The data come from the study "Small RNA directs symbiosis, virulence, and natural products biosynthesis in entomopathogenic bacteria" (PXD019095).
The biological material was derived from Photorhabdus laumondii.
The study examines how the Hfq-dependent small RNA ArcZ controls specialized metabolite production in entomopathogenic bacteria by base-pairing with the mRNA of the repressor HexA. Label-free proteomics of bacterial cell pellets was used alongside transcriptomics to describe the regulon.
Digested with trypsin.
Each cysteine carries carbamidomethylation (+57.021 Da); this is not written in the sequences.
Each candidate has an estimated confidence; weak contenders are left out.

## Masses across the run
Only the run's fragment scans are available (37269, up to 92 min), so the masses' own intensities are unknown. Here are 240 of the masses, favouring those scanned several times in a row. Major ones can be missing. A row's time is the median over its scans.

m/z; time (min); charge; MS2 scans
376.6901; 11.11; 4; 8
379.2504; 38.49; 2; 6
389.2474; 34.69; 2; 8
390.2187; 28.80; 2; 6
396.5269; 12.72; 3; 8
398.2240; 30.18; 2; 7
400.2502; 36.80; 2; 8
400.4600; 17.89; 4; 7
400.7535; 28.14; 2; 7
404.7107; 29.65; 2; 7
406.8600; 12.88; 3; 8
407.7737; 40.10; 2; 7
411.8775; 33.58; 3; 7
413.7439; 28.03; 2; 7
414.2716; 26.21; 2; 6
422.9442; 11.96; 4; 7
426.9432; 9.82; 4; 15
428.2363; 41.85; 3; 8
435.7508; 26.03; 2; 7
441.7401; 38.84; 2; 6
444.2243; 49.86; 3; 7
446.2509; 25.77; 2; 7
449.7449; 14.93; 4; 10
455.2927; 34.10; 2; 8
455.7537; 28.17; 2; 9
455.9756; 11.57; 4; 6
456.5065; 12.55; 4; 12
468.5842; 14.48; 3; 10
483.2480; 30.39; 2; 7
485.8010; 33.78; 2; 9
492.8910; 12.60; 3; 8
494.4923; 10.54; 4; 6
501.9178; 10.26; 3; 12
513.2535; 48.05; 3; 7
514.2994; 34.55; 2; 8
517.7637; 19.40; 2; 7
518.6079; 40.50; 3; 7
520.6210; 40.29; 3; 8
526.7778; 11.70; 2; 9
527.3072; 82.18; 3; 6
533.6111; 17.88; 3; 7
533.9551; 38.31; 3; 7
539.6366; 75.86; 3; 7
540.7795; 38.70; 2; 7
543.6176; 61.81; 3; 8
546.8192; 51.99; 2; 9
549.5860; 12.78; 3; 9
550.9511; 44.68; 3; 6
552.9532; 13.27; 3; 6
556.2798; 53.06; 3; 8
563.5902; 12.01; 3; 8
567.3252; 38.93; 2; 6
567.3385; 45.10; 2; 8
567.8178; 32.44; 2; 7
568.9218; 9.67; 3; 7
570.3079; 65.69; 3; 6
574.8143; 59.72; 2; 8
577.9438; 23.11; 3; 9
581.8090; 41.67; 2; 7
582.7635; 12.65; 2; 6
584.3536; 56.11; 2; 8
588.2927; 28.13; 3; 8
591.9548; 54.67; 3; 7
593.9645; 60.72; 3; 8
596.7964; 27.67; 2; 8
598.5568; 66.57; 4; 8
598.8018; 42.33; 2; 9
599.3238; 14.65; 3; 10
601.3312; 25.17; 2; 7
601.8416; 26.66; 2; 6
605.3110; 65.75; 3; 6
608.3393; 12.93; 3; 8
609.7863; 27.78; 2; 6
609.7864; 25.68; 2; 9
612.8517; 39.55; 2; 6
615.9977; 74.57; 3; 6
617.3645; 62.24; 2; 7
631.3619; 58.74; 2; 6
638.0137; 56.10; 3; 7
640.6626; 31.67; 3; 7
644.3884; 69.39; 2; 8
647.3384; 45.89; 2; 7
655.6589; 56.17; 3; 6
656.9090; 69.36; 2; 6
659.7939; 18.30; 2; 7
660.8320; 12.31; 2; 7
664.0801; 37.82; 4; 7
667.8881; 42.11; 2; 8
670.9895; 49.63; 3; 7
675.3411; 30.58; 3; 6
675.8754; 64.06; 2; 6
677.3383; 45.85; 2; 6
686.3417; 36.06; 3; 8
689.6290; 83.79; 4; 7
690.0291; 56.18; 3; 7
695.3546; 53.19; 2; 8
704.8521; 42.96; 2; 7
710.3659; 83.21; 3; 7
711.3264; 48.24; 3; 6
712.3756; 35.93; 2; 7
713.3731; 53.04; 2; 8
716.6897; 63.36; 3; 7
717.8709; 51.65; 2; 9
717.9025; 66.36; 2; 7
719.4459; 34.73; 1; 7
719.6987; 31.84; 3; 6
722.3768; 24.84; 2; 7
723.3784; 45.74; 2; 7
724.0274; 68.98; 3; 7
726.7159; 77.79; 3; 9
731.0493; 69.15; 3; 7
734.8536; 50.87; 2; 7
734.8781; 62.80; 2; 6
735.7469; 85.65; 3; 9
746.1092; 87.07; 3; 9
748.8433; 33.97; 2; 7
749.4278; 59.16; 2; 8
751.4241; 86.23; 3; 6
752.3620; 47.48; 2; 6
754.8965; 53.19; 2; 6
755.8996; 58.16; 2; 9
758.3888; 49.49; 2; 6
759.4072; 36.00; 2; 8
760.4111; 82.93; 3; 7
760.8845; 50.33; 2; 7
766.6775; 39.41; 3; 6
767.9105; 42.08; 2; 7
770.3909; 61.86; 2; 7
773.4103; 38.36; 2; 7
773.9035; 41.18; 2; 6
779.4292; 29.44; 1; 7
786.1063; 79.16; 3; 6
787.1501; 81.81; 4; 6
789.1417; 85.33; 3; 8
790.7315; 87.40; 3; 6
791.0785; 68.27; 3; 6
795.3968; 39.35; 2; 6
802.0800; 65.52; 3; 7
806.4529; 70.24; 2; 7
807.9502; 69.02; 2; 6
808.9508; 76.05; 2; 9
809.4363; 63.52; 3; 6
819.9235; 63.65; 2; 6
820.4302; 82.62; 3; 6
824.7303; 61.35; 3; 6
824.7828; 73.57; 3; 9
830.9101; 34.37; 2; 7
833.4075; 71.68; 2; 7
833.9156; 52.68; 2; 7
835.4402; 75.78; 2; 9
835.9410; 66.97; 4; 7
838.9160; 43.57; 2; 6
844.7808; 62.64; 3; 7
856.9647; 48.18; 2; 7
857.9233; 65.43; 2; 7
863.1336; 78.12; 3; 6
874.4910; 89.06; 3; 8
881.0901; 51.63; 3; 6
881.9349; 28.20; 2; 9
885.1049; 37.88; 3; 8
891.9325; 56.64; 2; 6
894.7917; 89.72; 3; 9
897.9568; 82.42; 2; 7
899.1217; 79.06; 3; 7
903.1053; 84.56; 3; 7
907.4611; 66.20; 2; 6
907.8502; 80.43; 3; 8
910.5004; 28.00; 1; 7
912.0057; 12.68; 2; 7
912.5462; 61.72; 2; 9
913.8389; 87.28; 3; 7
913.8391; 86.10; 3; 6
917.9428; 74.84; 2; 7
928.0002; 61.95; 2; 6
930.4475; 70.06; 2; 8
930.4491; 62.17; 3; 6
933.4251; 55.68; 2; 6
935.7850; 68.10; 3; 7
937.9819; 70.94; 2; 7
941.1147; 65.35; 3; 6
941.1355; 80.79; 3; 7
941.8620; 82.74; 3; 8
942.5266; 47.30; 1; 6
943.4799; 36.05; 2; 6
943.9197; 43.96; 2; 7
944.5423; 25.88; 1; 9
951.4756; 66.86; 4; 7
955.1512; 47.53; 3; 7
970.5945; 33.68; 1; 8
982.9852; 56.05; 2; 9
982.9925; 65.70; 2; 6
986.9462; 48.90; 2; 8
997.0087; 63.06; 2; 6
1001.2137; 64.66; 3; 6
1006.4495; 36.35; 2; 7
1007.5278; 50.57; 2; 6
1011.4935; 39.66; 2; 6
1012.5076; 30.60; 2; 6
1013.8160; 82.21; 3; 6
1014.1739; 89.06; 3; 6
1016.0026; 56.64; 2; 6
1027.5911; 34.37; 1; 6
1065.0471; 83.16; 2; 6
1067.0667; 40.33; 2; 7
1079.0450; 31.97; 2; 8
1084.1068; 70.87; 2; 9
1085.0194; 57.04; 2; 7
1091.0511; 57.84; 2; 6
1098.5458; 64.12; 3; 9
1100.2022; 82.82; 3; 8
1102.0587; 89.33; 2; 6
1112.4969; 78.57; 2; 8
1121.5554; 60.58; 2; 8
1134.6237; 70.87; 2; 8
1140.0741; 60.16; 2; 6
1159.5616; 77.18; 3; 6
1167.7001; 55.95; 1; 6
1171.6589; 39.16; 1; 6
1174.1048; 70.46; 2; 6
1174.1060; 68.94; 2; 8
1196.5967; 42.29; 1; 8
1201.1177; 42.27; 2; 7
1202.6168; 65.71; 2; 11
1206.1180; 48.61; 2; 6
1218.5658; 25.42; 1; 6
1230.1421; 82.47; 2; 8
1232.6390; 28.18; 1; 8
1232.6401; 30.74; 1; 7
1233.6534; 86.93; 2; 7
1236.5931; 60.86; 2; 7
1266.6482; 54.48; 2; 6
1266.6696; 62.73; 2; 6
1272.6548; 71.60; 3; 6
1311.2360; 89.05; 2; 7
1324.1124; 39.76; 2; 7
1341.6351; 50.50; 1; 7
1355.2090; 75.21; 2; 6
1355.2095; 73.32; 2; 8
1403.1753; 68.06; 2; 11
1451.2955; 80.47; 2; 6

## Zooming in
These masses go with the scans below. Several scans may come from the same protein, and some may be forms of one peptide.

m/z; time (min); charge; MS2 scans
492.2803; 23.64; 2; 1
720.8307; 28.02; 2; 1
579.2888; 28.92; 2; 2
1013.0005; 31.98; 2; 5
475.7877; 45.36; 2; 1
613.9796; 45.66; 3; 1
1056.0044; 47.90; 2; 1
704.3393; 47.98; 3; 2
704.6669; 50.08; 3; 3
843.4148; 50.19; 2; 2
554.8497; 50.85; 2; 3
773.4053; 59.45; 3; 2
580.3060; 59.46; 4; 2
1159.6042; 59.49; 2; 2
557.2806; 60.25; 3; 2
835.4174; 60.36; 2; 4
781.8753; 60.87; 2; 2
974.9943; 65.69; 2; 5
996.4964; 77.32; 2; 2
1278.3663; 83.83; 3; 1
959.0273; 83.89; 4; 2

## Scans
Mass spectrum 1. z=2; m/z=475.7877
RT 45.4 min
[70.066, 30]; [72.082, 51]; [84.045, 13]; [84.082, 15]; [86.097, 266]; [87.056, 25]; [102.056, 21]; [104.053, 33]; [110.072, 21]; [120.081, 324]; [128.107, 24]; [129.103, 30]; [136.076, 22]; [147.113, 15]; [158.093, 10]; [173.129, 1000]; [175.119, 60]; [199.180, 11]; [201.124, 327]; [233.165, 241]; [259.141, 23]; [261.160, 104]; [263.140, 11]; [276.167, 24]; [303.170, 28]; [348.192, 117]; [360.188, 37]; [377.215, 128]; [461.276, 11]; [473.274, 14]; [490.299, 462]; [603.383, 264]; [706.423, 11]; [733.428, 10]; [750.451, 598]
Fragment annotation: y1 +K 147.113, y2 +N 261.160, y4 +SL 461.276, b4 490.299, y1-H2O 129.103, b4-NH3 473.274, internal IFS 348.192, imm. K-NH3 84.082, imm. L/I 86.097, imm. N 87.056, imm. F 120.081
Assignment: TKIFSLNK (confidence 60%)
Source protein: Glycoside hydrolase family 39 (GPY51_09605, A0A6L9JMW9), if the peptide is right

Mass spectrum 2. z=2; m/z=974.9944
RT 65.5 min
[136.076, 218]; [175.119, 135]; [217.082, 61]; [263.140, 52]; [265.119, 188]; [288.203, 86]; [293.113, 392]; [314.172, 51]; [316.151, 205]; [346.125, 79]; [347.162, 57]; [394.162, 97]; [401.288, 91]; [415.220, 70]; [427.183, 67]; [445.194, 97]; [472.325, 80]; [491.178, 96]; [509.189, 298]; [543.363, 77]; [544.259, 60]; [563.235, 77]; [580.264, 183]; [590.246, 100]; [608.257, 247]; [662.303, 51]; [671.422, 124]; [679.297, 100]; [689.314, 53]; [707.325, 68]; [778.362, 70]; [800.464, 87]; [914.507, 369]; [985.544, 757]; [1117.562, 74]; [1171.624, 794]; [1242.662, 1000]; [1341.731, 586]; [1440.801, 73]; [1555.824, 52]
Fragment annotation: y1 +R 175.119, y2 +L 288.203, y3 +L 401.288, y4 +A 472.325, y5 +A 543.363, y6 +Q 671.422, y7 +E 800.464, y8 +N 914.507, y9 +A 985.544, y10 +W 1171.624, y11 +A 1242.662, y12 +V 1341.731, y13 +V 1440.801, y14 +D 1555.824, b2 +YE 293.113, b3 +T 394.162, b4 +D 509.189, b5 +V 608.257, b6 +V 707.325, b7 +A 778.362, b4-H2O 491.178, b5-H2O 590.246, b6-H2O 689.314, a2 265.119, a5 580.264, internal TD 217.082, internal DVV 314.172, internal TDV 316.151, internal ETD 346.125, internal TDVV 415.220, internal ETDV 445.194, imm. Y 136.076
Assignment: YETDVVAWANEQAALLR (confidence 99%)
Source protein: DUF29 family protein (GPY51_04020, A0A6L9JIY2)

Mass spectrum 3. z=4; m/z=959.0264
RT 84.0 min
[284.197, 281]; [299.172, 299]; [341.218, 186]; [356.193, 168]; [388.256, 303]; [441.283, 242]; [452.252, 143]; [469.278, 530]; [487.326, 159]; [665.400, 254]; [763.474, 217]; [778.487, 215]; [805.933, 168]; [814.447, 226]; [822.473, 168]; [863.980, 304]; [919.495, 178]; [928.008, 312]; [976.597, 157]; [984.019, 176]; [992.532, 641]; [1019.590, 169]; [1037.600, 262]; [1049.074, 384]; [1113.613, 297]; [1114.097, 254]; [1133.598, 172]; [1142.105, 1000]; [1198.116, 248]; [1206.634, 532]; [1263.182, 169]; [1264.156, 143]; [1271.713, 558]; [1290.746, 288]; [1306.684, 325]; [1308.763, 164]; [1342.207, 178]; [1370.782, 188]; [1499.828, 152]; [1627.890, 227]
Fragment annotation: y3 +QIK 388.256, y4 +V 487.326, y6 +YL 763.474, y8 +NV 976.597, y11 +GTH 1271.713, y12 +V 1370.782, y13 +E 1499.828, y14 +Q 1627.890, y14(2+) 814.447, y15(2+) +V 863.980, y16(2+) +Q 928.008, y17(2+) +E 992.532, y18(2+) +I 1049.074, y20(2+) +GE 1142.105, y21(2+) +E 1206.634, y22(2+) +L 1263.182, y23(2+) +S 1306.684, y24(2+) +A 1342.207, b3 +GIL 284.197, b4 +G 341.218, b5 +Q 469.278, b7 +PV 665.400, b8 +L 778.487, b11 +TGT 1037.600, b14 +LAS 1308.763, y14-NH3(2+) 805.933, y17-NH3(2+) 984.019, y20-NH3(2+) 1133.598, y21-NH3(2+) 1198.116, b5-NH3 452.252, b11-H2O 1019.590, b14-H2O 1290.746, a5 441.283, internal LGQ 299.172, internal QVQ 356.193
Assignment: GILGQPVLTGTLASLEGEIEQVQEVGTHNVYLVQIK (confidence 99%)
Source protein: 4-hydroxyphenylacetate 3-monooxygenase reductase component (hpaC, A0A6L9JMH5)

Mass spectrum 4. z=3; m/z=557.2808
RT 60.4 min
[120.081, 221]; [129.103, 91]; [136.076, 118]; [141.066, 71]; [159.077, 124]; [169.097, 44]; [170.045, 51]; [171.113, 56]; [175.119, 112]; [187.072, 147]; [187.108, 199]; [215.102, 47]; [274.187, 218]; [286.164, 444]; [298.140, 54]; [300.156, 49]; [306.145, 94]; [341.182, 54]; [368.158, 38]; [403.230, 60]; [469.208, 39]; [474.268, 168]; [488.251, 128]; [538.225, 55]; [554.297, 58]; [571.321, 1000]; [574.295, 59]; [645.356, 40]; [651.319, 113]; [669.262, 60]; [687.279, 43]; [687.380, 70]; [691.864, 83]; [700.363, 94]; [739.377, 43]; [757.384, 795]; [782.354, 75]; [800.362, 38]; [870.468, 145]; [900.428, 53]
Fragment annotation: y1 +R 175.119, y2 +V 274.187, y3 +E 403.230, y4 +A 474.268, y5 +P 571.321, y5(2+) 286.164, y6 +E 700.363, y7 +G 757.384, y8 +I 870.468, b2 +TG 159.077, b3 +F 306.145, b4 +Y 469.208, b6 +MS 687.279, b7 +L 800.362, y5-NH3 554.297, y7-H2O 739.377, b2-H2O 141.066, b7-H2O 782.354, internal PA 169.097, internal IG 171.113, internal GE 187.072, internal EPA 298.140, internal IGE 300.156, internal GFY 368.158, imm. F 120.081, imm. Y 136.076
Assignment: TGFYMSLIGEPAEVR (confidence 99%)
Source protein: S-ribosylhomocysteine lyase (luxS, Q8KM01)

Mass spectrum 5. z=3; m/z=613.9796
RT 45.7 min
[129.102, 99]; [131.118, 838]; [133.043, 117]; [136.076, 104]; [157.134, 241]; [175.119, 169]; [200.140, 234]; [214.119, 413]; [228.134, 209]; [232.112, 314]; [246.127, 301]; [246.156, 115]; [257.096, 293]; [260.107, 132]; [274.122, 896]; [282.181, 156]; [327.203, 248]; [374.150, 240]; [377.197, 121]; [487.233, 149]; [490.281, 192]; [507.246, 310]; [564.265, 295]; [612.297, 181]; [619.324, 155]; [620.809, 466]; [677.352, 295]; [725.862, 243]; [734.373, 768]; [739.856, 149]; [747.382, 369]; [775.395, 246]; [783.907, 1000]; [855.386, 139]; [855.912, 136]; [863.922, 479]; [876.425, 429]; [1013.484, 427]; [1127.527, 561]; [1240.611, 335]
Fragment annotation: y1 +R 175.119, y2 +A 246.156, y3 +M 377.197, y4 +L 490.281, y5 +E 619.324, y6 +Q 747.382, y7 +E 876.425, y8 +H 1013.484, y8(2+) 507.246, y9 +N 1127.527, y9(2+) 564.265, y10 +L 1240.611, y10(2+) 620.809, y11(2+) +I 677.352, y12(2+) +N 734.373, y13(2+) +V 783.907, y14(2+) +C 863.922, b2 +LC 274.122, b4 +VN 487.233, y10-NH3(2+) 612.297, y12-NH3(2+) 725.862, y13-NH3(2+) 775.395, a2 246.127, internal NI-CO 200.140, internal VN 214.119, internal NI 228.134, internal CV-CO 232.112, internal CV 260.107, internal VNI 327.203, internal CVN 374.150, imm. C(cam) 133.043
Assignment: LCVNILNHEQELMAR (confidence 99%)
Source protein: 4-hydroxyphenylacetate 3-monooxygenase reductase component (hpaC, A0A6L9JMH5)

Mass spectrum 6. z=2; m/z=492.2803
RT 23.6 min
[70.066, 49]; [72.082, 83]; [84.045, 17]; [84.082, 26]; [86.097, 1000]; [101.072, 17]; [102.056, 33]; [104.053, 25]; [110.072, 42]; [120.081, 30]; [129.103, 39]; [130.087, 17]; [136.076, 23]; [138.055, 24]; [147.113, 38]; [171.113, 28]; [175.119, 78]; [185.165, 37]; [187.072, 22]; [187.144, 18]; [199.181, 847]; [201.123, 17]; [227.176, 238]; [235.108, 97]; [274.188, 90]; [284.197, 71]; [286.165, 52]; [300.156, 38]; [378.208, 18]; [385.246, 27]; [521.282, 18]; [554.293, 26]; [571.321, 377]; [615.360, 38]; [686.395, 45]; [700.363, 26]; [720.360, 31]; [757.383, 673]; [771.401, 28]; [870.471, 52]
Compared with scan 4, this peptide measures about 686.27 Da lighter. The peaks in common include that scan's y1, y2, y5, y5(2+), y6, y7 and y8.
Fragment annotation: y1 +R 175.119, y2 +V 274.188, y5 +PAE 571.321, y5(2+) 286.165, y6 +E 700.363, y7 +G 757.383, y8 +I 870.471, b2 +LI 227.176, b3 +G 284.197, y5-NH3 554.293, a2 199.181, internal IG 171.113, internal GE 187.072, internal IGE 300.156, imm. P 70.066, imm. V 72.082, imm. E-H2O 84.045, imm. L/I 86.097, imm. E 102.056
Assignment: LIGEPAEVR (confidence 99%)
Source protein: S-ribosylhomocysteine lyase (luxS, Q8KM01)

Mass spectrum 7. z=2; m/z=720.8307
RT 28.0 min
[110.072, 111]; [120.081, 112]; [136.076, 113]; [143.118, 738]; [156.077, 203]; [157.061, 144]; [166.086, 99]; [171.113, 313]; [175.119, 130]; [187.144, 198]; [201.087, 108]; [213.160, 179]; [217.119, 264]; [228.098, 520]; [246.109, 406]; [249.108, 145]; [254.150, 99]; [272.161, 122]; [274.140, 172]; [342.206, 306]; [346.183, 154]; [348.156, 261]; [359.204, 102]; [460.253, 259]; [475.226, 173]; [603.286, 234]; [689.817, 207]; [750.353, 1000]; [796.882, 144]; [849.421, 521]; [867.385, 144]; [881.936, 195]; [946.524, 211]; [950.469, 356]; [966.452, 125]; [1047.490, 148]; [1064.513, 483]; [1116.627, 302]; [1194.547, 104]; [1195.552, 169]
Fragment annotation: y1 +R 175.119, y3 +NG 346.183, y4 +E 475.226, y5 +Q 603.286, y6 +F 750.353, y7 +V 849.421, y8 +T 950.469, y9 +N 1064.513, y10 +M 1195.552, b3 +SSA 246.109, y9-NH3 1047.490, b2-H2O 157.061, b3-H2O 228.098, imm. F 120.081
Assignment: SSAMNTVFQENGR (confidence 99%)
Source protein: 4-hydroxyphenylacetate 3-monooxygenase reductase component (hpaC, A0A6L9JMH5)

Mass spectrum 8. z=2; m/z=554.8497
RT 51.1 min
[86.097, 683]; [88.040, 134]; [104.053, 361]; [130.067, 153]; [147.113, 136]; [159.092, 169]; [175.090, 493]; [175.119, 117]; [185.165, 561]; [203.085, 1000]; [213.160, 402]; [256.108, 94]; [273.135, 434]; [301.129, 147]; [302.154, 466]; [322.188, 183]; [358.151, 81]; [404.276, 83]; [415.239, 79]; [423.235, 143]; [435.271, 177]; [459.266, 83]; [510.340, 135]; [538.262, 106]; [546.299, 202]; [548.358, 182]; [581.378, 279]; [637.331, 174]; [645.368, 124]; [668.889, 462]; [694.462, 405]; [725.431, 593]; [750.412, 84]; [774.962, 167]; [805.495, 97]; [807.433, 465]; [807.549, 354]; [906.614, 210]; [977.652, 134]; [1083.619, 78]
Fragment annotation: y1 +K 147.113, y4 +HLL 510.340, y5 +A 581.378, y6 +I 694.462, y7 +L 807.549, y7(2+) 404.276, y8 +V 906.614, y9 +A 977.652, b2 +MA 203.085, b3 +V 302.154, b4 +L 415.239, a2 175.090, internal IAH 322.188, internal LIAH 435.271, imm. L/I 86.097, imm. M 104.053
Assignment: MAVLIAHLLK (confidence 99%)
Source protein: DUF29 family protein (GPY51_04020, A0A6L9JIY2)
Probable co-eluting peptide: LVLPRPEIVVSGINR (3+), giving y1 175.119, b2 213.160, y4 459.266, y5 546.299, y6 645.368, b7 805.495, y10 1083.619

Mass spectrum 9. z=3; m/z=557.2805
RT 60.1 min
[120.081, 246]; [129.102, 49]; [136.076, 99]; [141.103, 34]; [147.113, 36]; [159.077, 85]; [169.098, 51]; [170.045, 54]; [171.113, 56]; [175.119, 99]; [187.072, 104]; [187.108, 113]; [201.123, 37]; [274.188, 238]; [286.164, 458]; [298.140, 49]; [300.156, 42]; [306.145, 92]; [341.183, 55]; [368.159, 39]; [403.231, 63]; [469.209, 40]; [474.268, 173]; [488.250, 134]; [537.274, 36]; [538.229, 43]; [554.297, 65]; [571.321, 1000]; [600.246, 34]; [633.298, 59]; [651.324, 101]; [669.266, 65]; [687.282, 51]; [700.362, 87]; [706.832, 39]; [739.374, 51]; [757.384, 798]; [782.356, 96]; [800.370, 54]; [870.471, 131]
Same precursor as scan 4 and at about the same time. Recurring here: that scan's y2, y3, y4, y5, y5(2+), y6, y7 and y8.
Fragment annotation: y1 +R 175.119, y2 +V 274.188, y3 +E 403.231, y4 +A 474.268, y5 +P 571.321, y5(2+) 286.164, y6 +E 700.362, y7 +G 757.384, y8 +I 870.471, b2 +TG 159.077, b3 +F 306.145, b4 +Y 469.209, b5 +M 600.246, b6 +S 687.282, b7 +L 800.370, y5-NH3 554.297, y7-H2O 739.374, b6-H2O 669.266, b7-H2O 782.356, internal PA-CO 141.103, internal PA 169.098, internal IG 171.113, internal GE 187.072, internal SL 201.123, internal EPA 298.140, internal IGE 300.156, internal GFY 368.159, imm. F 120.081, imm. Y 136.076
Assignment: TGFYMSLIGEPAEVR (confidence 99%)
Source protein: S-ribosylhomocysteine lyase (luxS, Q8KM01)

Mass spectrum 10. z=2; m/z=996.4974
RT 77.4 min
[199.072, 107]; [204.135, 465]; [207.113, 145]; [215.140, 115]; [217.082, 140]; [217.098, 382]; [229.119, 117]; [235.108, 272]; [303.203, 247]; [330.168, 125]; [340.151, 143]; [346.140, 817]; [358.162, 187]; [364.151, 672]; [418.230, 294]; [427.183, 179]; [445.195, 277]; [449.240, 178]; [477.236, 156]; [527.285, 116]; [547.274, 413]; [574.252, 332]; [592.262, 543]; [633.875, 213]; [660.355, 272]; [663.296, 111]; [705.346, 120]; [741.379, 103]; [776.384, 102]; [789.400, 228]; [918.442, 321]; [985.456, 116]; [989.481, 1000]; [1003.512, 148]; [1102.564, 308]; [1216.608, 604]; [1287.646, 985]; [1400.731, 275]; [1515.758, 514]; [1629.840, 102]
Fragment annotation: y2 +GK 204.135, y3 +V 303.203, y4 +D 418.230, y5 +E 547.274, y6 +I 660.355, y7 +E 789.400, y8 +E 918.442, y9 +A 989.481, y10 +I 1102.564, y11 +N 1216.608, y12 +A 1287.646, y13 +I 1400.731, y14 +D 1515.758, b2 +FS 235.108, b3 +E 364.151, b4 +I 477.236, b5 +D 592.262, b6 +I 705.346, b7 +A 776.384, b9 +NI 1003.512, b2-H2O 217.098, b3-H2O 346.140, b5-H2O 574.252, a2 207.113, a4 449.240, internal SE-H2O 199.072, internal SE 217.082, internal ID 229.119, internal SEI 330.168, internal EID-H2O 340.151, internal EID 358.162, internal SEID 445.195
Assignment: FSEIDIANIAEEIEDVGK (confidence 99%)
Source protein: DUF29 family protein (GPY51_04020, A0A6L9JIY2)

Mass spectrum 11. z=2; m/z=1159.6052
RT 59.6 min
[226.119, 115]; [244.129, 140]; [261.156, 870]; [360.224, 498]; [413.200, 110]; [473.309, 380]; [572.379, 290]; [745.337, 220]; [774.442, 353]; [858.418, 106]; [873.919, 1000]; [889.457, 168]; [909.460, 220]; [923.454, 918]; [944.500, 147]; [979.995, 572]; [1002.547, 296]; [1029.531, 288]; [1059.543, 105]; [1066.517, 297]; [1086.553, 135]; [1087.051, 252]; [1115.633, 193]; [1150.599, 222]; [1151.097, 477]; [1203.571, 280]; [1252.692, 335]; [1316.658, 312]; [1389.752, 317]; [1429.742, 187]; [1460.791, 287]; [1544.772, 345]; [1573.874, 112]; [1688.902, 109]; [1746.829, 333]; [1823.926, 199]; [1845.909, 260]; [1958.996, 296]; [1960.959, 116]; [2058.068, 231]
Fragment annotation: y2 +NK 261.156, y3 +V 360.224, y4 +L 473.309, y5 +V 572.379, y7 +SD 774.442, y8 +D 889.457, y9 +L 1002.547, y10 +I 1115.633, y11 +H 1252.692, y12 +H 1389.752, y13 +A 1460.791, y14 +I 1573.874, y15 +D 1688.902, y17(2+) +AQ 944.500, y19(2+) +TE 1059.543, b7 745.337, b8 +I 858.418, b10 +AH 1066.517, b11 +H 1203.571, b12 +I 1316.658, b13 +L 1429.742, b14 +D 1544.772, b16 +SD 1746.829, b16(2+) 873.919, b17 +V 1845.909, b17(2+) 923.454, b18 +L 1958.996, b18(2+) 979.995, b19 +V 2058.068, b19(2+) 1029.531, b20(2+) +N 1086.553, y2-NH3 244.129, b4-H2O 413.200, parent-H2O(2+) 1150.599, parent-NH3(2+) 1151.097, b20(2+) 13C 1087.051
Assignment: SLTEAQDIAHHILDSDVLVNK (confidence 99%)
Source protein: S-ribosylhomocysteine lyase (luxS, Q8KM01)

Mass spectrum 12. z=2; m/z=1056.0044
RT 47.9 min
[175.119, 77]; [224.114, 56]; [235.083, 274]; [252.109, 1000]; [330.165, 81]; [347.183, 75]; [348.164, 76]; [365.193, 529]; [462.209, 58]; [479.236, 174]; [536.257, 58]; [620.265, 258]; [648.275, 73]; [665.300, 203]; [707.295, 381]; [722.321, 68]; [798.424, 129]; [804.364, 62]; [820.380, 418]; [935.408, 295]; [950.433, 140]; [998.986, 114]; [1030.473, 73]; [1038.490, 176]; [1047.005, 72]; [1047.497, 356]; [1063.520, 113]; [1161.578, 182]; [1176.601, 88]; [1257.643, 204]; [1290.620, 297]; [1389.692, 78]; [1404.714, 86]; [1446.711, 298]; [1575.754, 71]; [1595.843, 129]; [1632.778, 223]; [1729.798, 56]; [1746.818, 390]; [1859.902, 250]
Fragment annotation: y1 +R 175.119, y5 620.265, y6 +S 707.295, y7 +I 820.380, y8 +D 935.408, y10 +II 1161.578, y11 +E 1290.620, y12 +V 1389.692, y13 +G 1446.711, y14 +E 1575.754, y15 +G 1632.778, y16 +N 1746.818, y17 +L 1859.902, y18(2+) +H 998.986, b2 +NH 252.109, b3 +L 365.193, b4 +N 479.236, b5 +G 536.257, b6 +E 665.300, b7 +G 722.321, b9 +VE 950.433, b10 +I 1063.520, b11 +I 1176.601, b13 +DI 1404.714, y9-H2O 1030.473, y16-NH3 1729.798, b2-NH3 235.083, b3-H2O 347.183, b3-NH3 348.164, b4-NH3 462.209, b6-NH3 648.275, b8-NH3 804.364, a2 224.114, parent-H2O(2+) 1047.005, parent-NH3(2+) 1047.497
Assignment: NHLNGEGVEIIDISPMGCR (confidence 99%)
Source protein: S-ribosylhomocysteine lyase (luxS, Q8KM01)

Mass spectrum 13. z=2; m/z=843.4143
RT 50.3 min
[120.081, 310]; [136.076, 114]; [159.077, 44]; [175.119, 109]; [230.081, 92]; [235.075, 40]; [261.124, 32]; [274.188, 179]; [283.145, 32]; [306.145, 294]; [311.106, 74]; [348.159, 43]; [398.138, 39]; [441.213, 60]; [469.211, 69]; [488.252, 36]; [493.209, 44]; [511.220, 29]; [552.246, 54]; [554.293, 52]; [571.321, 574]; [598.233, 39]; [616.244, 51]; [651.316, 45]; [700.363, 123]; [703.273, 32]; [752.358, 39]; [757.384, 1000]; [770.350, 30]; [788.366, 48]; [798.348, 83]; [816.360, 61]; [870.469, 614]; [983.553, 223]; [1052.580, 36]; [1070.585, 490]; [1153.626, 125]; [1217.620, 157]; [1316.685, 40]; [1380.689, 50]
Relative to scan 4, this peptide measures about 15.99 Da heavier. Recurring here: that scan's b3, b4, y1, y2, y5, y6, y7 and y8. Shifted by that mass: scan 4's b6 to 703.273, b7 to 816.360.
Fragment annotation: y1 +R 175.119, y2 +V 274.188, y5 +PAE 571.321, y6 +E 700.363, y7 +G 757.384, y8 +I 870.469, y9 +L 983.553, y10 +S 1070.585, y11 +M(ox) 1217.620, y12 +Y 1380.689, b2 +TG 159.077, b3 +F 306.145, b4 +Y 469.211, b5 +M(ox) 616.244, b6 +S 703.273, b7 +L 816.360, y5-NH3 554.293, y10-H2O 1052.580, y11-CH4SO 1153.626, y12-CH4SO 1316.685, b5-CH4SO 552.246, b5-H2O 598.233, b7-CH4SO 752.358, b7-H2O 798.348, a4 441.213, a7 788.366, internal M(ox)S 235.075, internal YM(ox) 311.106, internal M(ox)SL 348.159, internal YM(ox)S 398.138, internal YM(ox)SL 511.220, imm. F 120.081, imm. Y 136.076
Assignment: TGFYM(ox)SLIGEPAEVR (confidence 99%)
Source protein: S-ribosylhomocysteine lyase (luxS, Q8KM01)

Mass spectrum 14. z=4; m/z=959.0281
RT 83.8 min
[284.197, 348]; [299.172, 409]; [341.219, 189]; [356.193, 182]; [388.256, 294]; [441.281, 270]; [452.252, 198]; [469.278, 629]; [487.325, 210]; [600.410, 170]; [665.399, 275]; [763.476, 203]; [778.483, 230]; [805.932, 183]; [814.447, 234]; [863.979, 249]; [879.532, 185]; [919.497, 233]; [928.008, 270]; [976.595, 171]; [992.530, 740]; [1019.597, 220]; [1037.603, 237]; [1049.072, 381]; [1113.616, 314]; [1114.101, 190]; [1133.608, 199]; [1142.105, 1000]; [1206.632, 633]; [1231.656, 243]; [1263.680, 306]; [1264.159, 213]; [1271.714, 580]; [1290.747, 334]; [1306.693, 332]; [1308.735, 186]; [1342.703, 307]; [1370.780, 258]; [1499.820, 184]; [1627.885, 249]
Same precursor as scan 3 and at about the same time. Shared peaks include scan 3's y14(2+), y15(2+), y16(2+), y17(2+), y18(2+), y20(2+), y21(2+) and y23(2+).
Fragment annotation: y3 +QIK 388.256, y4 +V 487.325, y5 +L 600.410, y6 +Y 763.476, y11 1271.714, y12 +V 1370.780, y13 +E 1499.820, y14 +Q 1627.885, y14(2+) 814.447, y15(2+) +V 863.979, y16(2+) +Q 928.008, y17(2+) +E 992.530, y18(2+) +I 1049.072, y20(2+) +GE 1142.105, y21(2+) +E 1206.632, y23(2+) +SL 1306.693, b3 +GIL 284.197, b4 +G 341.219, b5 +Q 469.278, b7 +PV 665.399, b8 +L 778.483, b9 +T 879.532, b11 +GT 1037.603, y14-NH3(2+) 805.932, b5-NH3 452.252, b11-H2O 1019.597, b14-H2O 1290.747, a5 441.281, internal LGQ 299.172, internal QVQ 356.193
Assignment: GILGQPVLTGTLASLEGEIEQVQEVGTHNVYLVQIK (confidence 99%)
Source protein: 4-hydroxyphenylacetate 3-monooxygenase reductase component (hpaC, A0A6L9JMH5)

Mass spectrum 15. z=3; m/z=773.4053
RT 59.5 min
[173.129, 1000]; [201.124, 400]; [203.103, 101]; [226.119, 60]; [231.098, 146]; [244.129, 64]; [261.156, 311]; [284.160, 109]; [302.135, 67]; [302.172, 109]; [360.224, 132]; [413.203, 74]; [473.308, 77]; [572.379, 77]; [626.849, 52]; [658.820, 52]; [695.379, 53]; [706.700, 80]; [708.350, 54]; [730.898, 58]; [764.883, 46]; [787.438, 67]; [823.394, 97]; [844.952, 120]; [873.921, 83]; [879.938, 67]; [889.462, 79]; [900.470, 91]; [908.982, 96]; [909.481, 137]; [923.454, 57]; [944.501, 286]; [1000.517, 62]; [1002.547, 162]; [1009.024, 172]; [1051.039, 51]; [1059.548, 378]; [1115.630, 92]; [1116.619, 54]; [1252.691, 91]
The same neutral mass as scan 11, in a different charge state and at about the same time. The peaks in common include that scan's y4, y5, y8, y9, y10, y11, y17(2+) and y19(2+).
Fragment annotation: y2 +NK 261.156, y3 +V 360.224, y4 +L 473.308, y5 +V 572.379, y8 +DSD 889.462, y9 +L 1002.547, y10 +I 1115.630, y11 +H 1252.691, y11(2+) 626.849, y12(2+) +H 695.379, y13(2+) +A 730.898, y14(2+) +I 787.438, y15(2+) +D 844.952, y16(2+) +Q 908.982, y17(2+) +A 944.501, y18(2+) +E 1009.024, y19(2+) +T 1059.548, y19(3+) 706.700, b2 +SL 201.124, b3 +T 302.172, b16(2+) 873.921, b17(2+) +V 923.454, y2-NH3 244.129, y16-NH3(2+) 900.470, y18-NH3(2+) 1000.517, y19-NH3(2+) 1051.039, b3-H2O 284.160, b4-H2O 413.203, a2 173.129, internal TE-CO 203.103, internal TE 231.098, internal TEA 302.135, y16(2+) 13C 909.481, y10 13C 1116.619
Assignment: SLTEAQDIAHHILDSDVLVNK (confidence 99%)
Source protein: S-ribosylhomocysteine lyase (luxS, Q8KM01)

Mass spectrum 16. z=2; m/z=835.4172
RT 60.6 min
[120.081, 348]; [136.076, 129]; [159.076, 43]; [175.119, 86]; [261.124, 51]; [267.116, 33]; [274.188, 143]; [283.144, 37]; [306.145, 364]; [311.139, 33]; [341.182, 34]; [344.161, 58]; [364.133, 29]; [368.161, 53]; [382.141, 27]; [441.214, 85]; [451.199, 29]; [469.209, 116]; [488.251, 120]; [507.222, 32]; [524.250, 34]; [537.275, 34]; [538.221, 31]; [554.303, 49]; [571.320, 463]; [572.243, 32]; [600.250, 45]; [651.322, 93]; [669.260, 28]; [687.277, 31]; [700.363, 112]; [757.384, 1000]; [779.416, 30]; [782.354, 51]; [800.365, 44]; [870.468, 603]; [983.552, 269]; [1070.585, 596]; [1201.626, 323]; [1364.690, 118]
The same neutral mass as scan 9, at another charge and at about the same time. Shared peaks include that scan's b6, b7, y1, y2, y5, y6, y7 and y8.
Fragment annotation: y1 +R 175.119, y2 +V 274.188, y5 +PAE 571.320, y6 +E 700.363, y7 +G 757.384, y8 +I 870.468, y9 +L 983.552, y10 +S 1070.585, y11 +M 1201.626, y12 +Y 1364.690, b2 +TG 159.076, b3 +F 306.145, b4 +Y 469.209, b5 +M 600.250, b6 +S 687.277, b7 +L 800.365, b4-H2O 451.199, b7-H2O 782.354, a4 441.214, internal FY-CO 283.144, internal FY 311.139, internal YMS-H2O 364.133, internal GFY 368.161, internal YMS 382.141, imm. F 120.081, imm. Y 136.076
Assignment: TGFYMSLIGEPAEVR (confidence 99%)
Source protein: S-ribosylhomocysteine lyase (luxS, Q8KM01)

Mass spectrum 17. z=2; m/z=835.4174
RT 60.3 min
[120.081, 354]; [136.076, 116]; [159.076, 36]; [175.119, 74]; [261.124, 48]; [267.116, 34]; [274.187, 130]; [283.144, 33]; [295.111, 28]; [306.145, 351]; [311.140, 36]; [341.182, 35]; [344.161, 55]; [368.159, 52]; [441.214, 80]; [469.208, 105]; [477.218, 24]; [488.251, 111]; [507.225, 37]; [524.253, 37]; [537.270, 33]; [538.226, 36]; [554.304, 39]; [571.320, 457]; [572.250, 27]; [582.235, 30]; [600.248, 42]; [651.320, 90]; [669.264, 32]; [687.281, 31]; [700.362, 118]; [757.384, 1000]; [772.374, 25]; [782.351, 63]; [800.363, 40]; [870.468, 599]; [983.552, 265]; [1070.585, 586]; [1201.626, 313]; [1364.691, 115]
The same neutral mass as scan 4, at another charge and at about the same time. Shared peaks include that scan's b6, b7, y1, y2, y5, y6, y7 and y8.
Fragment annotation: y1 +R 175.119, y2 +V 274.187, y5 +PAE 571.320, y6 +E 700.362, y7 +G 757.384, y8 +I 870.468, y9 +L 983.552, y10 +S 1070.585, y11 +M 1201.626, y12 +Y 1364.691, b2 +TG 159.076, b3 +F 306.145, b4 +Y 469.208, b5 +M 600.248, b6 +S 687.281, b7 +L 800.363, b5-H2O 582.235, b6-H2O 669.264, b7-H2O 782.351, a4 441.214, a5 572.250, a7 772.374, internal YM-CO 267.116, internal FY-CO 283.144, internal YM 295.111, internal FY 311.140, internal GFY 368.159, imm. F 120.081, imm. Y 136.076
Assignment: TGFYMSLIGEPAEVR (confidence 99%)
Source protein: S-ribosylhomocysteine lyase (luxS, Q8KM01)

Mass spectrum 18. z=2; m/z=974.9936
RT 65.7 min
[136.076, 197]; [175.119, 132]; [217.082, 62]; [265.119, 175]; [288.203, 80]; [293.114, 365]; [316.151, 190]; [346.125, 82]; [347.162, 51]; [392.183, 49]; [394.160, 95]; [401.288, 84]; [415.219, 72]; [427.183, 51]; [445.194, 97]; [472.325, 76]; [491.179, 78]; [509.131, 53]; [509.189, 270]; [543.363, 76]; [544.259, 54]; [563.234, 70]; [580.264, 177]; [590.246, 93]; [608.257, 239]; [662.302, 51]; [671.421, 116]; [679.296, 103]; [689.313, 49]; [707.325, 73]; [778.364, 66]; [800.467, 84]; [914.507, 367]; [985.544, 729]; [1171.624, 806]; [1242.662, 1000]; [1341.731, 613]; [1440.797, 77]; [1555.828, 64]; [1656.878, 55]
The same precursor as scan 2 and at about the same time. The peaks in common include that scan's y7, y8, y9, y10, y11, y12, y13 and y14.
Fragment annotation: y1 +R 175.119, y2 +L 288.203, y3 +L 401.288, y4 +A 472.325, y5 +A 543.363, y6 +Q 671.421, y7 +E 800.467, y8 +N 914.507, y9 +A 985.544, y10 +W 1171.624, y11 +A 1242.662, y12 +V 1341.731, y13 +V 1440.797, y14 +D 1555.828, y15 +T 1656.878, b2 +YE 293.114, b3 +T 394.160, b4 +D 509.189, b5 +V 608.257, b6 +V 707.325, b7 +A 778.364, b4-H2O 491.179, b5-H2O 590.246, b6-H2O 689.313, a2 265.119, a5 580.264, internal TD 217.082, internal TDV 316.151, internal ETD 346.125, internal TDVV 415.219, internal ETDV 445.194, imm. Y 136.076
Assignment: YETDVVAWANEQAALLR (confidence 99%)
Source protein: DUF29 family protein (GPY51_04020, A0A6L9JIY2)

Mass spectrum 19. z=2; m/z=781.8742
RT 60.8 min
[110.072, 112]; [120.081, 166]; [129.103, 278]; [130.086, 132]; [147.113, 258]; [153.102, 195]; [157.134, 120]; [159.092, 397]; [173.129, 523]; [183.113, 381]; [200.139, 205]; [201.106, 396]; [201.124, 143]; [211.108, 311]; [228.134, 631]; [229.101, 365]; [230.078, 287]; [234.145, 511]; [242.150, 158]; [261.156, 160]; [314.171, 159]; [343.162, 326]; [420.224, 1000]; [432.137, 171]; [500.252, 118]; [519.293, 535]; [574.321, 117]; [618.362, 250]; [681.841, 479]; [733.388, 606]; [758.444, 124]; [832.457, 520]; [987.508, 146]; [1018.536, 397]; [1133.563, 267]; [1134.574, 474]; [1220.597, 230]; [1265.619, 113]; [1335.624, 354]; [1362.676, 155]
Fragment annotation: y1 +K 147.113, y2 +S 234.145, y3 +W 420.224, y4 +V 519.293, y5 +V 618.362, y6 +D 733.388, y7 +V 832.457, y8 +W 1018.536, y9 +D 1133.563, y10 +S 1220.597, y11 +D 1335.624, b2 +LN 228.134, b3 +D 343.162, y1-H2O 129.103, y1-NH3 130.086, b2-NH3 211.108, a2 200.139, internal ND 230.078, internal VDV 314.171, internal NDSD 432.137, internal WVDV 500.252, imm. W 159.092
Assignment: LNDSDWVDVVWSK (confidence 90%)
Source protein: DUF29 family protein (GPY51_04020, A0A6L9JIY2)
Probable co-eluting peptide: TVPMFNDALAELNK (2+), giving b2 201.124, y2 261.156, y5 574.321, y7 758.444, y9 987.508, y10 1134.574, y11 1265.619, y12 1362.676

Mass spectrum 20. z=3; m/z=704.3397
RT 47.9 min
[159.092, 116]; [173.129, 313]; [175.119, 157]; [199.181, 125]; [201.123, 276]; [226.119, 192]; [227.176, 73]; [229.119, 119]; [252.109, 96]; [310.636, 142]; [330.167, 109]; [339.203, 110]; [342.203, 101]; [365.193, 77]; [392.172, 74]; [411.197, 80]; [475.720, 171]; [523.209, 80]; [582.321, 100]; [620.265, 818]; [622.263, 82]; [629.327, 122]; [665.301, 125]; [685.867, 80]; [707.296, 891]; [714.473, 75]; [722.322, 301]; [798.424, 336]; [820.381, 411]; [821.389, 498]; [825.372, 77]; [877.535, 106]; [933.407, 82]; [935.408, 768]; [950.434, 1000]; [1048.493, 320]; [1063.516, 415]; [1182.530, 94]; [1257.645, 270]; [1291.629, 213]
The same neutral mass as scan 12, at another charge and at about the same time. Recurring here: that scan's b7, b9, b10, y1, y5, y6, y7 and y8.
Fragment annotation: y1 +R 175.119, y3 +GC 392.172, y4 +M 523.209, y5 +P 620.265, y5(2+) 310.636, y6 +S 707.296, y7 +I 820.381, y8 +D 935.408, y9 +I 1048.493, b2 +NH 252.109, b3 +L 365.193, b6 +NGE 665.301, b7 +G 722.322, b8 +V 821.389, b8(2+) 411.197, b9 +E 950.434, b9(2+) 475.720, b10 +I 1063.516, b12 +ID 1291.629, b9-NH3 933.407, internal IS-CO 173.129, internal II-CO 199.181, internal IS 201.123, internal II 227.176, internal VE 229.119, internal VEI 342.203
Assignment: NHLNGEGVEIIDISPMGCR (confidence 99%)
Source protein: S-ribosylhomocysteine lyase (luxS, Q8KM01)

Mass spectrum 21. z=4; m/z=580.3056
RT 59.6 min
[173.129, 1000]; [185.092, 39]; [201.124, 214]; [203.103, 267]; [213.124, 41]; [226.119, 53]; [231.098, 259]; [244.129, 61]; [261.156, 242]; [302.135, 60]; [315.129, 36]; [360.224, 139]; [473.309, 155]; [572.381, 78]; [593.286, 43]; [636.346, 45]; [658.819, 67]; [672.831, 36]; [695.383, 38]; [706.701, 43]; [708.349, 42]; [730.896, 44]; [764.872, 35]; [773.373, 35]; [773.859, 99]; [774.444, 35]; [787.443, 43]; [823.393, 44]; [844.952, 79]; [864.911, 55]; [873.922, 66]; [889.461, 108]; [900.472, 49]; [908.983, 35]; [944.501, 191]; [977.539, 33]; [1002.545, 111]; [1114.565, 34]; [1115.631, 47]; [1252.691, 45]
Same neutral mass as scan 15, at another charge and at about the same time. Recurring here: scan 15's y11, y12(2+), y13(2+), y14(2+), y15(2+), y16(2+), y17(2+) and y19(3+).
Fragment annotation: y2 +NK 261.156, y3 +V 360.224, y4 +L 473.309, y5 +V 572.381, y7 +SD 774.444, y8 +D 889.461, y9 +L 1002.545, y10 +I 1115.631, y11 +H 1252.691, y12(2+) +H 695.383, y13(2+) +A 730.896, y14(2+) +I 787.443, y15(2+) +D 844.952, y16(2+) +Q 908.983, y17(2+) +A 944.501, y19(3+) +TE 706.701, b2 +SL 201.124, b16(2+) 873.922, y2-NH3 244.129, y16-NH3(2+) 900.472, b11-H2O(2+) 593.286, b16-H2O(2+) 864.911, a2 173.129, internal TE-CO 203.103, internal TE 231.098, internal TEA 302.135, internal AQD 315.129
Assignment: SLTEAQDIAHHILDSDVLVNK (confidence 99%)
Source protein: S-ribosylhomocysteine lyase (luxS, Q8KM01)

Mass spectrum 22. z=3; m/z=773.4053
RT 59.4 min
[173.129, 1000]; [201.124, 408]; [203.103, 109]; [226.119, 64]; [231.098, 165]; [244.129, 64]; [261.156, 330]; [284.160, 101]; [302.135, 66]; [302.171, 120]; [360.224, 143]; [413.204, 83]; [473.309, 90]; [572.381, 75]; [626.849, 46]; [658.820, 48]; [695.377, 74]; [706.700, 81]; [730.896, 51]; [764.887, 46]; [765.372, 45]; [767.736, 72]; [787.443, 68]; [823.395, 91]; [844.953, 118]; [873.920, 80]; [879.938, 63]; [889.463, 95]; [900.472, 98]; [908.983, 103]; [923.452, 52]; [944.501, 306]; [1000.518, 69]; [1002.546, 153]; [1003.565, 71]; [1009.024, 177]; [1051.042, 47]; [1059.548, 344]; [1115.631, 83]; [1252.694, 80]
The same precursor as scan 15 and at about the same time. The peaks in common include scan 15's y13(2+), y14(2+), y15(2+), y16(2+), y17(2+), y18(2+), y19(2+) and y19(3+).
Fragment annotation: y2 +NK 261.156, y3 +V 360.224, y4 +L 473.309, y5 +V 572.381, y8 +DSD 889.463, y9 +L 1002.546, y10 +I 1115.631, y11 +H 1252.694, y11(2+) 626.849, y12(2+) +H 695.377, y13(2+) +A 730.896, y14(2+) +I 787.443, y15(2+) +D 844.953, y16(2+) +Q 908.983, y17(2+) +A 944.501, y18(2+) +E 1009.024, y19(2+) +T 1059.548, y19(3+) 706.700, b2 +SL 201.124, b3 +T 302.171, b16(2+) 873.920, b17(2+) +V 923.452, y2-NH3 244.129, y16-NH3(2+) 900.472, y19-NH3(2+) 1051.042, b3-H2O 284.160, b4-H2O 413.204, a2 173.129, parent-NH3(3+) 767.736, internal TE-CO 203.103, internal TE 231.098, internal TEA 302.135, y9 13C 1003.565
Assignment: SLTEAQDIAHHILDSDVLVNK (confidence 99%)
Source protein: S-ribosylhomocysteine lyase (luxS, Q8KM01)

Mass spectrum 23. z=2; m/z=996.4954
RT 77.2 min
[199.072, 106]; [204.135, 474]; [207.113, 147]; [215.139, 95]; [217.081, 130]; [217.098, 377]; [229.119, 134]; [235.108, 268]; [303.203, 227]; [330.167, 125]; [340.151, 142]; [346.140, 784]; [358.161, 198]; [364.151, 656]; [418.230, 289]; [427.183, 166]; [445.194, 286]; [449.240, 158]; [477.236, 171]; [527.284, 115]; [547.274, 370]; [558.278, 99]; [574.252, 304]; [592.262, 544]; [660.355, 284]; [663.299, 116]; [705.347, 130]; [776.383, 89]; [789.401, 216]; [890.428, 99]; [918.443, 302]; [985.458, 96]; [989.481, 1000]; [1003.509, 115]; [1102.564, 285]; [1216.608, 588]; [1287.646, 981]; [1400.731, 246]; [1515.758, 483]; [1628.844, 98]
The same precursor as scan 10 and at about the same time. The peaks in common include that scan's y7, y8, y9, y10, y11, y12, y13 and y14.
Fragment annotation: y2 +GK 204.135, y3 +V 303.203, y4 +D 418.230, y5 +E 547.274, y6 +I 660.355, y7 +E 789.401, y8 +E 918.443, y9 +A 989.481, y10 +I 1102.564, y11 +N 1216.608, y12 +A 1287.646, y13 +I 1400.731, y14 +D 1515.758, y15 +I 1628.844, b2 +FS 235.108, b3 +E 364.151, b4 +I 477.236, b5 +D 592.262, b6 +I 705.347, b7 +A 776.383, b8 +N 890.428, b9 +I 1003.509, b2-H2O 217.098, b3-H2O 346.140, b5-H2O 574.252, a2 207.113, a4 449.240, internal SE-H2O 199.072, internal SE 217.081, internal ID 229.119, internal SEI 330.167, internal EID-H2O 340.151, internal EID 358.161, internal SEID 445.194
Assignment: FSEIDIANIAEEIEDVGK (confidence 99%)
Source protein: DUF29 family protein (GPY51_04020, A0A6L9JIY2)

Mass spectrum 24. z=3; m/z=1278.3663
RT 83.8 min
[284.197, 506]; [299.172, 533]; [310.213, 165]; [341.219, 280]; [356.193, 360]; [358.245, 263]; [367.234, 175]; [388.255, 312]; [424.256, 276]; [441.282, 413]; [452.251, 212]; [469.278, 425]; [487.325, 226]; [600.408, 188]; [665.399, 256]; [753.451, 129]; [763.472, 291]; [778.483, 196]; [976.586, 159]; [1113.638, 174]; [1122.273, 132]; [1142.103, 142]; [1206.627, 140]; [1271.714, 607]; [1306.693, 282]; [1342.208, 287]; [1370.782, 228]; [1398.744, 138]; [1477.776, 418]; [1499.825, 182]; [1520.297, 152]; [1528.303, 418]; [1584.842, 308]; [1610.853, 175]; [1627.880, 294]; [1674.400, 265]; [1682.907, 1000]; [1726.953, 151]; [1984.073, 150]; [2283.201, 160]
The same neutral mass as scan 3, in a different charge state and at about the same time. Shared peaks include that scan's y11, y12, y13, y14, y20(2+), y21(2+), y23(2+) and y24(2+).
Fragment annotation: y3 +QIK 388.255, y4 +V 487.325, y5 +L 600.408, y6 +Y 763.472, y8 +NV 976.586, y9 +H 1113.638, y11 +GT 1271.714, y12 +V 1370.782, y13 +E 1499.825, y14 +Q 1627.880, y15 +V 1726.953, y20 2283.201, y20(2+) 1142.103, y21(2+) +E 1206.627, y23(2+) +SL 1306.693, y24(2+) +A 1342.208, y25(2+) +L 1398.744, y27(2+) +GT 1477.776, y28(2+) +T 1528.303, y29(2+) +L 1584.842, y31(2+) +PV 1682.907, b3 +GIL 284.197, b4 +G 341.219, b5 +Q 469.278, b7 +PV 665.399, b8 +L 778.483, y14-NH3 1610.853, y31-NH3(2+) 1674.400, b5-NH3 452.251, a5 441.282, internal LGQ 299.172, internal PVL 310.213, internal QVQ 356.193
Assignment: GILGQPVLTGTLASLEGEIEQVQEVGTHNVYLVQIK (confidence 99%)
Source protein: 4-hydroxyphenylacetate 3-monooxygenase reductase component (hpaC, A0A6L9JMH5)

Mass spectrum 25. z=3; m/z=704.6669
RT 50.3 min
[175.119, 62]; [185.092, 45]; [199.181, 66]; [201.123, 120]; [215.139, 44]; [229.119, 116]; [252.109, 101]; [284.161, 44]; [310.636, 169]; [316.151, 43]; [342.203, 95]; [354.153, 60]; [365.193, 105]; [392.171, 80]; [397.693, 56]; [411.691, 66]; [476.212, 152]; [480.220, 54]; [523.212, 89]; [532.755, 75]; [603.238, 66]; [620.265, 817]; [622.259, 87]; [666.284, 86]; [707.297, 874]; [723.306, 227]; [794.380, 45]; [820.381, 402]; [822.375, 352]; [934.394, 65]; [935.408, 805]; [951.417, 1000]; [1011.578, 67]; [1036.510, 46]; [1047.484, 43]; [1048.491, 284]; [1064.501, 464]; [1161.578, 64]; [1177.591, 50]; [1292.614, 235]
Relative to scan 20, the neutral mass is about 0.98 Da heavier. Shared peaks include that scan's y3, y4, y5, y5(2+), y6, y7, y8 and y9. Moved by the same mass, divided by the ion's charge: scan 20's b6 to 666.284, b7 to 723.306, b8 to 822.375, b8(2+) to 411.691, b9 to 951.417.
Fragment annotation: y1 +R 175.119, y3 +GC 392.171, y4 +M 523.212, y5 +P 620.265, y5(2+) 310.636, y6 +S 707.297, y6(2+) 354.153, y7 +I 820.381, y8 +D 935.408, y9 +I 1048.491, y10 +I 1161.578, b2 +NH 252.109, b3 +L 365.193, b4 +N(deam) 480.220, b6 +GE 666.284, b7 +G 723.306, b8 +V 822.375, b8(2+) 411.691, b9 +E 951.417, b9(2+) 476.212, b10 +I 1064.501, b10(2+) 532.755, b11 +I 1177.591, b12 +D 1292.614, y5-NH3 603.238, b9-NH3 934.394, b10-NH3 1047.484, a8 794.380, a10 1036.510, internal SP 185.092, internal IS 201.123, internal LN(deam) 229.119, internal DIS 316.151, internal VEI 342.203
Assignment: NHLN(deam)GEGVEIIDISPMGCR (confidence 98%)
Source protein: S-ribosylhomocysteine lyase (luxS, Q8KM01)

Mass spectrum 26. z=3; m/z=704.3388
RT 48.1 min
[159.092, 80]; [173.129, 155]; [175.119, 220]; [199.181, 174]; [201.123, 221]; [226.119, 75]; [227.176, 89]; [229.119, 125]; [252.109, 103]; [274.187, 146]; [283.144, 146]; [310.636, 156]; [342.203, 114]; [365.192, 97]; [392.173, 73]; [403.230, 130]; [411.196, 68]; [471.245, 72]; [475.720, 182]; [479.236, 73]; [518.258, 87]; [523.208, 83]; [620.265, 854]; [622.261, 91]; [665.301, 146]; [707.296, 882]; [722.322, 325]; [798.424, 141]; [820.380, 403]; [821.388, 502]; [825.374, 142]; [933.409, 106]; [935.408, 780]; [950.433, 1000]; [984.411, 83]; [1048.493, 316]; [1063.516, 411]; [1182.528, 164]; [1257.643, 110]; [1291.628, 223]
Same neutral mass as scan 12, in a different charge state and at about the same time. The peaks in common include that scan's b7, b9, b10, y1, y5, y6, y7 and y8.
Fragment annotation: y1 +R 175.119, y3 +GC 392.173, y4 +M 523.208, y5 +P 620.265, y5(2+) 310.636, y6 +S 707.296, y7 +I 820.380, y8 +D 935.408, y9 +I 1048.493, b2 +NH 252.109, b3 +L 365.192, b4 +N 479.236, b6 +GE 665.301, b7 +G 722.322, b8 +V 821.388, b8(2+) 411.196, b9 +E 950.433, b9(2+) 475.720, b10 +I 1063.516, b12 +ID 1291.628, b9-NH3 933.409, internal IS-CO 173.129, internal II-CO 199.181, internal IS 201.123, internal II 227.176, internal VE 229.119, internal VEI 342.203, internal EIID 471.245
Assignment: NHLNGEGVEIIDISPMGCR (confidence 99%)
Source protein: S-ribosylhomocysteine lyase (luxS, Q8KM01)

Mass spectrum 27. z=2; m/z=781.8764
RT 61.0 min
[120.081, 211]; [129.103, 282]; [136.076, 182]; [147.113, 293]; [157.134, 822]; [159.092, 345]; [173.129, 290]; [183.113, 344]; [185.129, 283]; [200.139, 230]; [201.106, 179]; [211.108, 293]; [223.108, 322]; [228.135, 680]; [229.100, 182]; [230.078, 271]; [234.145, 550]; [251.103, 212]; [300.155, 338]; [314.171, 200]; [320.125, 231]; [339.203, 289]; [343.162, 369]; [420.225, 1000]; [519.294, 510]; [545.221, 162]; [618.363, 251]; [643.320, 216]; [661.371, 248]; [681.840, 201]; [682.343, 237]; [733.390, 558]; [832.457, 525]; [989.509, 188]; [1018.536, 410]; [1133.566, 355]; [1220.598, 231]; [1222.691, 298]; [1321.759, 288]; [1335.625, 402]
Same precursor as scan 19 and at about the same time. The peaks in common include scan 19's y4, y5, y6, y7, y8, y9, y10 and y11.
Fragment annotation: y1 +K 147.113, y2 +S 234.145, y3 +W 420.225, y4 +V 519.294, y5 +V 618.363, y6 +D 733.390, y7 +V 832.457, y8 +W 1018.536, y9 +D 1133.566, y10 +S 1220.598, y11 +D 1335.625, b2 +LN 228.135, b3 +D 343.162, b5 +SD 545.221, y1-H2O 129.103, b2-NH3 211.108, a2 200.139, internal ND 230.078, internal VDV 314.171, imm. W 159.092
Assignment: LNDSDWVDVVWSK (confidence 99%)
Source protein: DUF29 family protein (GPY51_04020, A0A6L9JIY2)

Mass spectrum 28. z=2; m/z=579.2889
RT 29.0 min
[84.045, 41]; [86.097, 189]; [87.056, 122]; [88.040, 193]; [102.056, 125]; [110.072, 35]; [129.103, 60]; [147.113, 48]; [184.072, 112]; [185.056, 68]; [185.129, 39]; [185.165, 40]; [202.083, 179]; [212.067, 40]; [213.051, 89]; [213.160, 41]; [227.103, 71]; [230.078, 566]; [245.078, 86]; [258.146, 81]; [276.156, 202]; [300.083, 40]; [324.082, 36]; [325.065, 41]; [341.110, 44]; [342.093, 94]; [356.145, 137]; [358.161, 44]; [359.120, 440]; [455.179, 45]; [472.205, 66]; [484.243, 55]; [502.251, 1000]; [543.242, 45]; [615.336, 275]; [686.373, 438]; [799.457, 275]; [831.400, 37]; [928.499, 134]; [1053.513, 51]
Fragment annotation: y1 +K 147.113, y2 +E 276.156, y4 +PE 502.251, y5 +L 615.336, y6 +A 686.373, y7 +L 799.457, y8 +E 928.499, b2 +ND 230.078, b3 +E 359.120, b4 +L 472.205, b5 +A 543.242, y1-H2O 129.103, y2-H2O 258.146, y4-H2O 484.243, b2-H2O 212.067, b2-NH3 213.051, b3-H2O 341.110, b3-NH3 342.093, b4-NH3 455.179, a1 87.056, a2 202.083, internal LA 185.129, internal PE 227.103, internal DE 245.078, internal PEE 356.145, internal DEL 358.161, imm. E-H2O 84.045, imm. L/I 86.097, imm. D 88.040, imm. E 102.056
Assignment: NDELALPEEK (confidence 99%)
Source protein: S-ribosylhomocysteine lyase (luxS, Q8KM01)

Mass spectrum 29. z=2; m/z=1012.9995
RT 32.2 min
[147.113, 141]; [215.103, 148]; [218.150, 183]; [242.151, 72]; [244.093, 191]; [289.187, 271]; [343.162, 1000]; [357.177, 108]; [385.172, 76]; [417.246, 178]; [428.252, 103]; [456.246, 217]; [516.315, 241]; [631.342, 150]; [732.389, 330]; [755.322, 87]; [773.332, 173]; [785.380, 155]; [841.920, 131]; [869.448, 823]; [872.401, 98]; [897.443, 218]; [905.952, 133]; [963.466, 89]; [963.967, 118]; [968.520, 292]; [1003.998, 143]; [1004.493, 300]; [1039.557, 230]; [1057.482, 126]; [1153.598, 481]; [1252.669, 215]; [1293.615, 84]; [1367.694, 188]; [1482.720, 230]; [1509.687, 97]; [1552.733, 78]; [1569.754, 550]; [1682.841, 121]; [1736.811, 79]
Fragment annotation: none
Assignment: unassigned
Part of the spectrum fits: VDQLSNDVNAVHTDVQAAK (2+), giving y1 147.113, b2 215.103, y2 218.150, y3 289.187, b3 343.162, y4 417.246, b4 456.246, y5 516.315, y6 631.342, y7 732.389, y8 869.448, y9 968.520, y10 1039.557, y11 1153.598, y12 1252.669, y13 1367.694

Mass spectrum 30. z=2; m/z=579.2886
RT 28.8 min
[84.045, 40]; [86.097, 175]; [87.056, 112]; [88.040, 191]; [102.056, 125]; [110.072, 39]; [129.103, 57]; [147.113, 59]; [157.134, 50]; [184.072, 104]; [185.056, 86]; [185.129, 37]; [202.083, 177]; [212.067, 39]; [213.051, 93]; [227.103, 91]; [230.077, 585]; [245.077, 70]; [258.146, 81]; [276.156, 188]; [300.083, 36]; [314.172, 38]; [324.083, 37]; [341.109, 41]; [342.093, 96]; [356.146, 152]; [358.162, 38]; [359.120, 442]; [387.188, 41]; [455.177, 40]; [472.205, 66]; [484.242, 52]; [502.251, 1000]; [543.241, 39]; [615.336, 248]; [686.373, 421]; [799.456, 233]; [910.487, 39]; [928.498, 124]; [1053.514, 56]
The same precursor as scan 28 and at about the same time. The peaks in common include that scan's b5, y1, y2, y4, y5, y6, y7 and y8.
Fragment annotation: y1 +K 147.113, y2 +E 276.156, y4 +PE 502.251, y5 +L 615.336, y6 +A 686.373, y7 +L 799.456, y8 +E 928.498, b2 +ND 230.077, b3 +E 359.120, b4 +L 472.205, b5 +A 543.241, y1-H2O 129.103, y2-H2O 258.146, y3-H2O 387.188, y4-H2O 484.242, y8-H2O 910.487, b2-H2O 212.067, b2-NH3 213.051, b3-H2O 341.109, b3-NH3 342.093, b4-NH3 455.177, a1 87.056, a2 202.083, internal LA-CO 157.134, internal LA 185.129, internal PE 227.103, internal DE 245.077, internal ELA 314.172, internal PEE 356.146, internal DEL 358.162, imm. E-H2O 84.045, imm. L/I 86.097, imm. D 88.040, imm. E 102.056
Assignment: NDELALPEEK (confidence 99%)
Source protein: S-ribosylhomocysteine lyase (luxS, Q8KM01)

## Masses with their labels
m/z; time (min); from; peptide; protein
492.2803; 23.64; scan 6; LIGEPAEVR; luxS
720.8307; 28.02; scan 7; SSAMNTVFQENGR; hpaC
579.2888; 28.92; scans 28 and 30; NDELALPEEK; luxS
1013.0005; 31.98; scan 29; unassigned; -
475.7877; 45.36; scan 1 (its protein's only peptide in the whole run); TKIFSLNK (uncertain); Glycoside hydrolase family 39 (A0A6L9JMW9), if the peptide is right (rests on one peptide)
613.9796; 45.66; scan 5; LCVNILNHEQELMAR; hpaC
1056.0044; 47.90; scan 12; NHLNGEGVEIIDISPMGCR; luxS
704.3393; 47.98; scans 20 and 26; NHLNGEGVEIIDISPMGCR; luxS
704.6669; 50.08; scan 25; NHLN(deam)GEGVEIIDISPMGCR; luxS
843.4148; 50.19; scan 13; TGFYM(ox)SLIGEPAEVR; luxS
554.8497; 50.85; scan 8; MAVLIAHLLK; DUF29 family protein (A0A6L9JIY2)
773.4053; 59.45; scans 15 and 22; SLTEAQDIAHHILDSDVLVNK; luxS
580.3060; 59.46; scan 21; SLTEAQDIAHHILDSDVLVNK; luxS
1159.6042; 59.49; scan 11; SLTEAQDIAHHILDSDVLVNK; luxS
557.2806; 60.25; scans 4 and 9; TGFYMSLIGEPAEVR; luxS
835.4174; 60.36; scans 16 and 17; TGFYMSLIGEPAEVR; luxS
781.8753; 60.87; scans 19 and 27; LNDSDWVDVVWSK; DUF29 family protein (A0A6L9JIY2)
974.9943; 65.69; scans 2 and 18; YETDVVAWANEQAALLR; DUF29 family protein (A0A6L9JIY2)
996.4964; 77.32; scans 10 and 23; FSEIDIANIAEEIEDVGK; DUF29 family protein (A0A6L9JIY2)
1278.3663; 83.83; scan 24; GILGQPVLTGTLASLEGEIEQVQEVGTHNVYLVQIK; hpaC
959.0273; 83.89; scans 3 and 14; GILGQPVLTGTLASLEGEIEQVQEVGTHNVYLVQIK; hpaC

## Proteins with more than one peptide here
- Scans 2, 8, 10, 18, 19, 23 and 27: 4 peptides of DUF29 family protein (GPY51_04020, A0A6L9JIY2). These scans cover residues 6-22, 26-43, 53-62 and 99-111 of its 144 residues.
- Scans 3, 5, 7, 14 and 24: 3 peptides of 4-hydroxyphenylacetate 3-monooxygenase reductase component (hpaC, A0A6L9JMH5). These scans cover residues 58-85 and 107-142 of its 172 residues.
- Scans 4, 6, 9, 11, 12, 13, 15, 16, 17, 20, 21, 22, 25, 26, 28 and 30: 5 peptides of S-ribosylhomocysteine lyase (luxS, Q8KM01). These scans cover residues 66-99 and 135-165 of its 171 residues.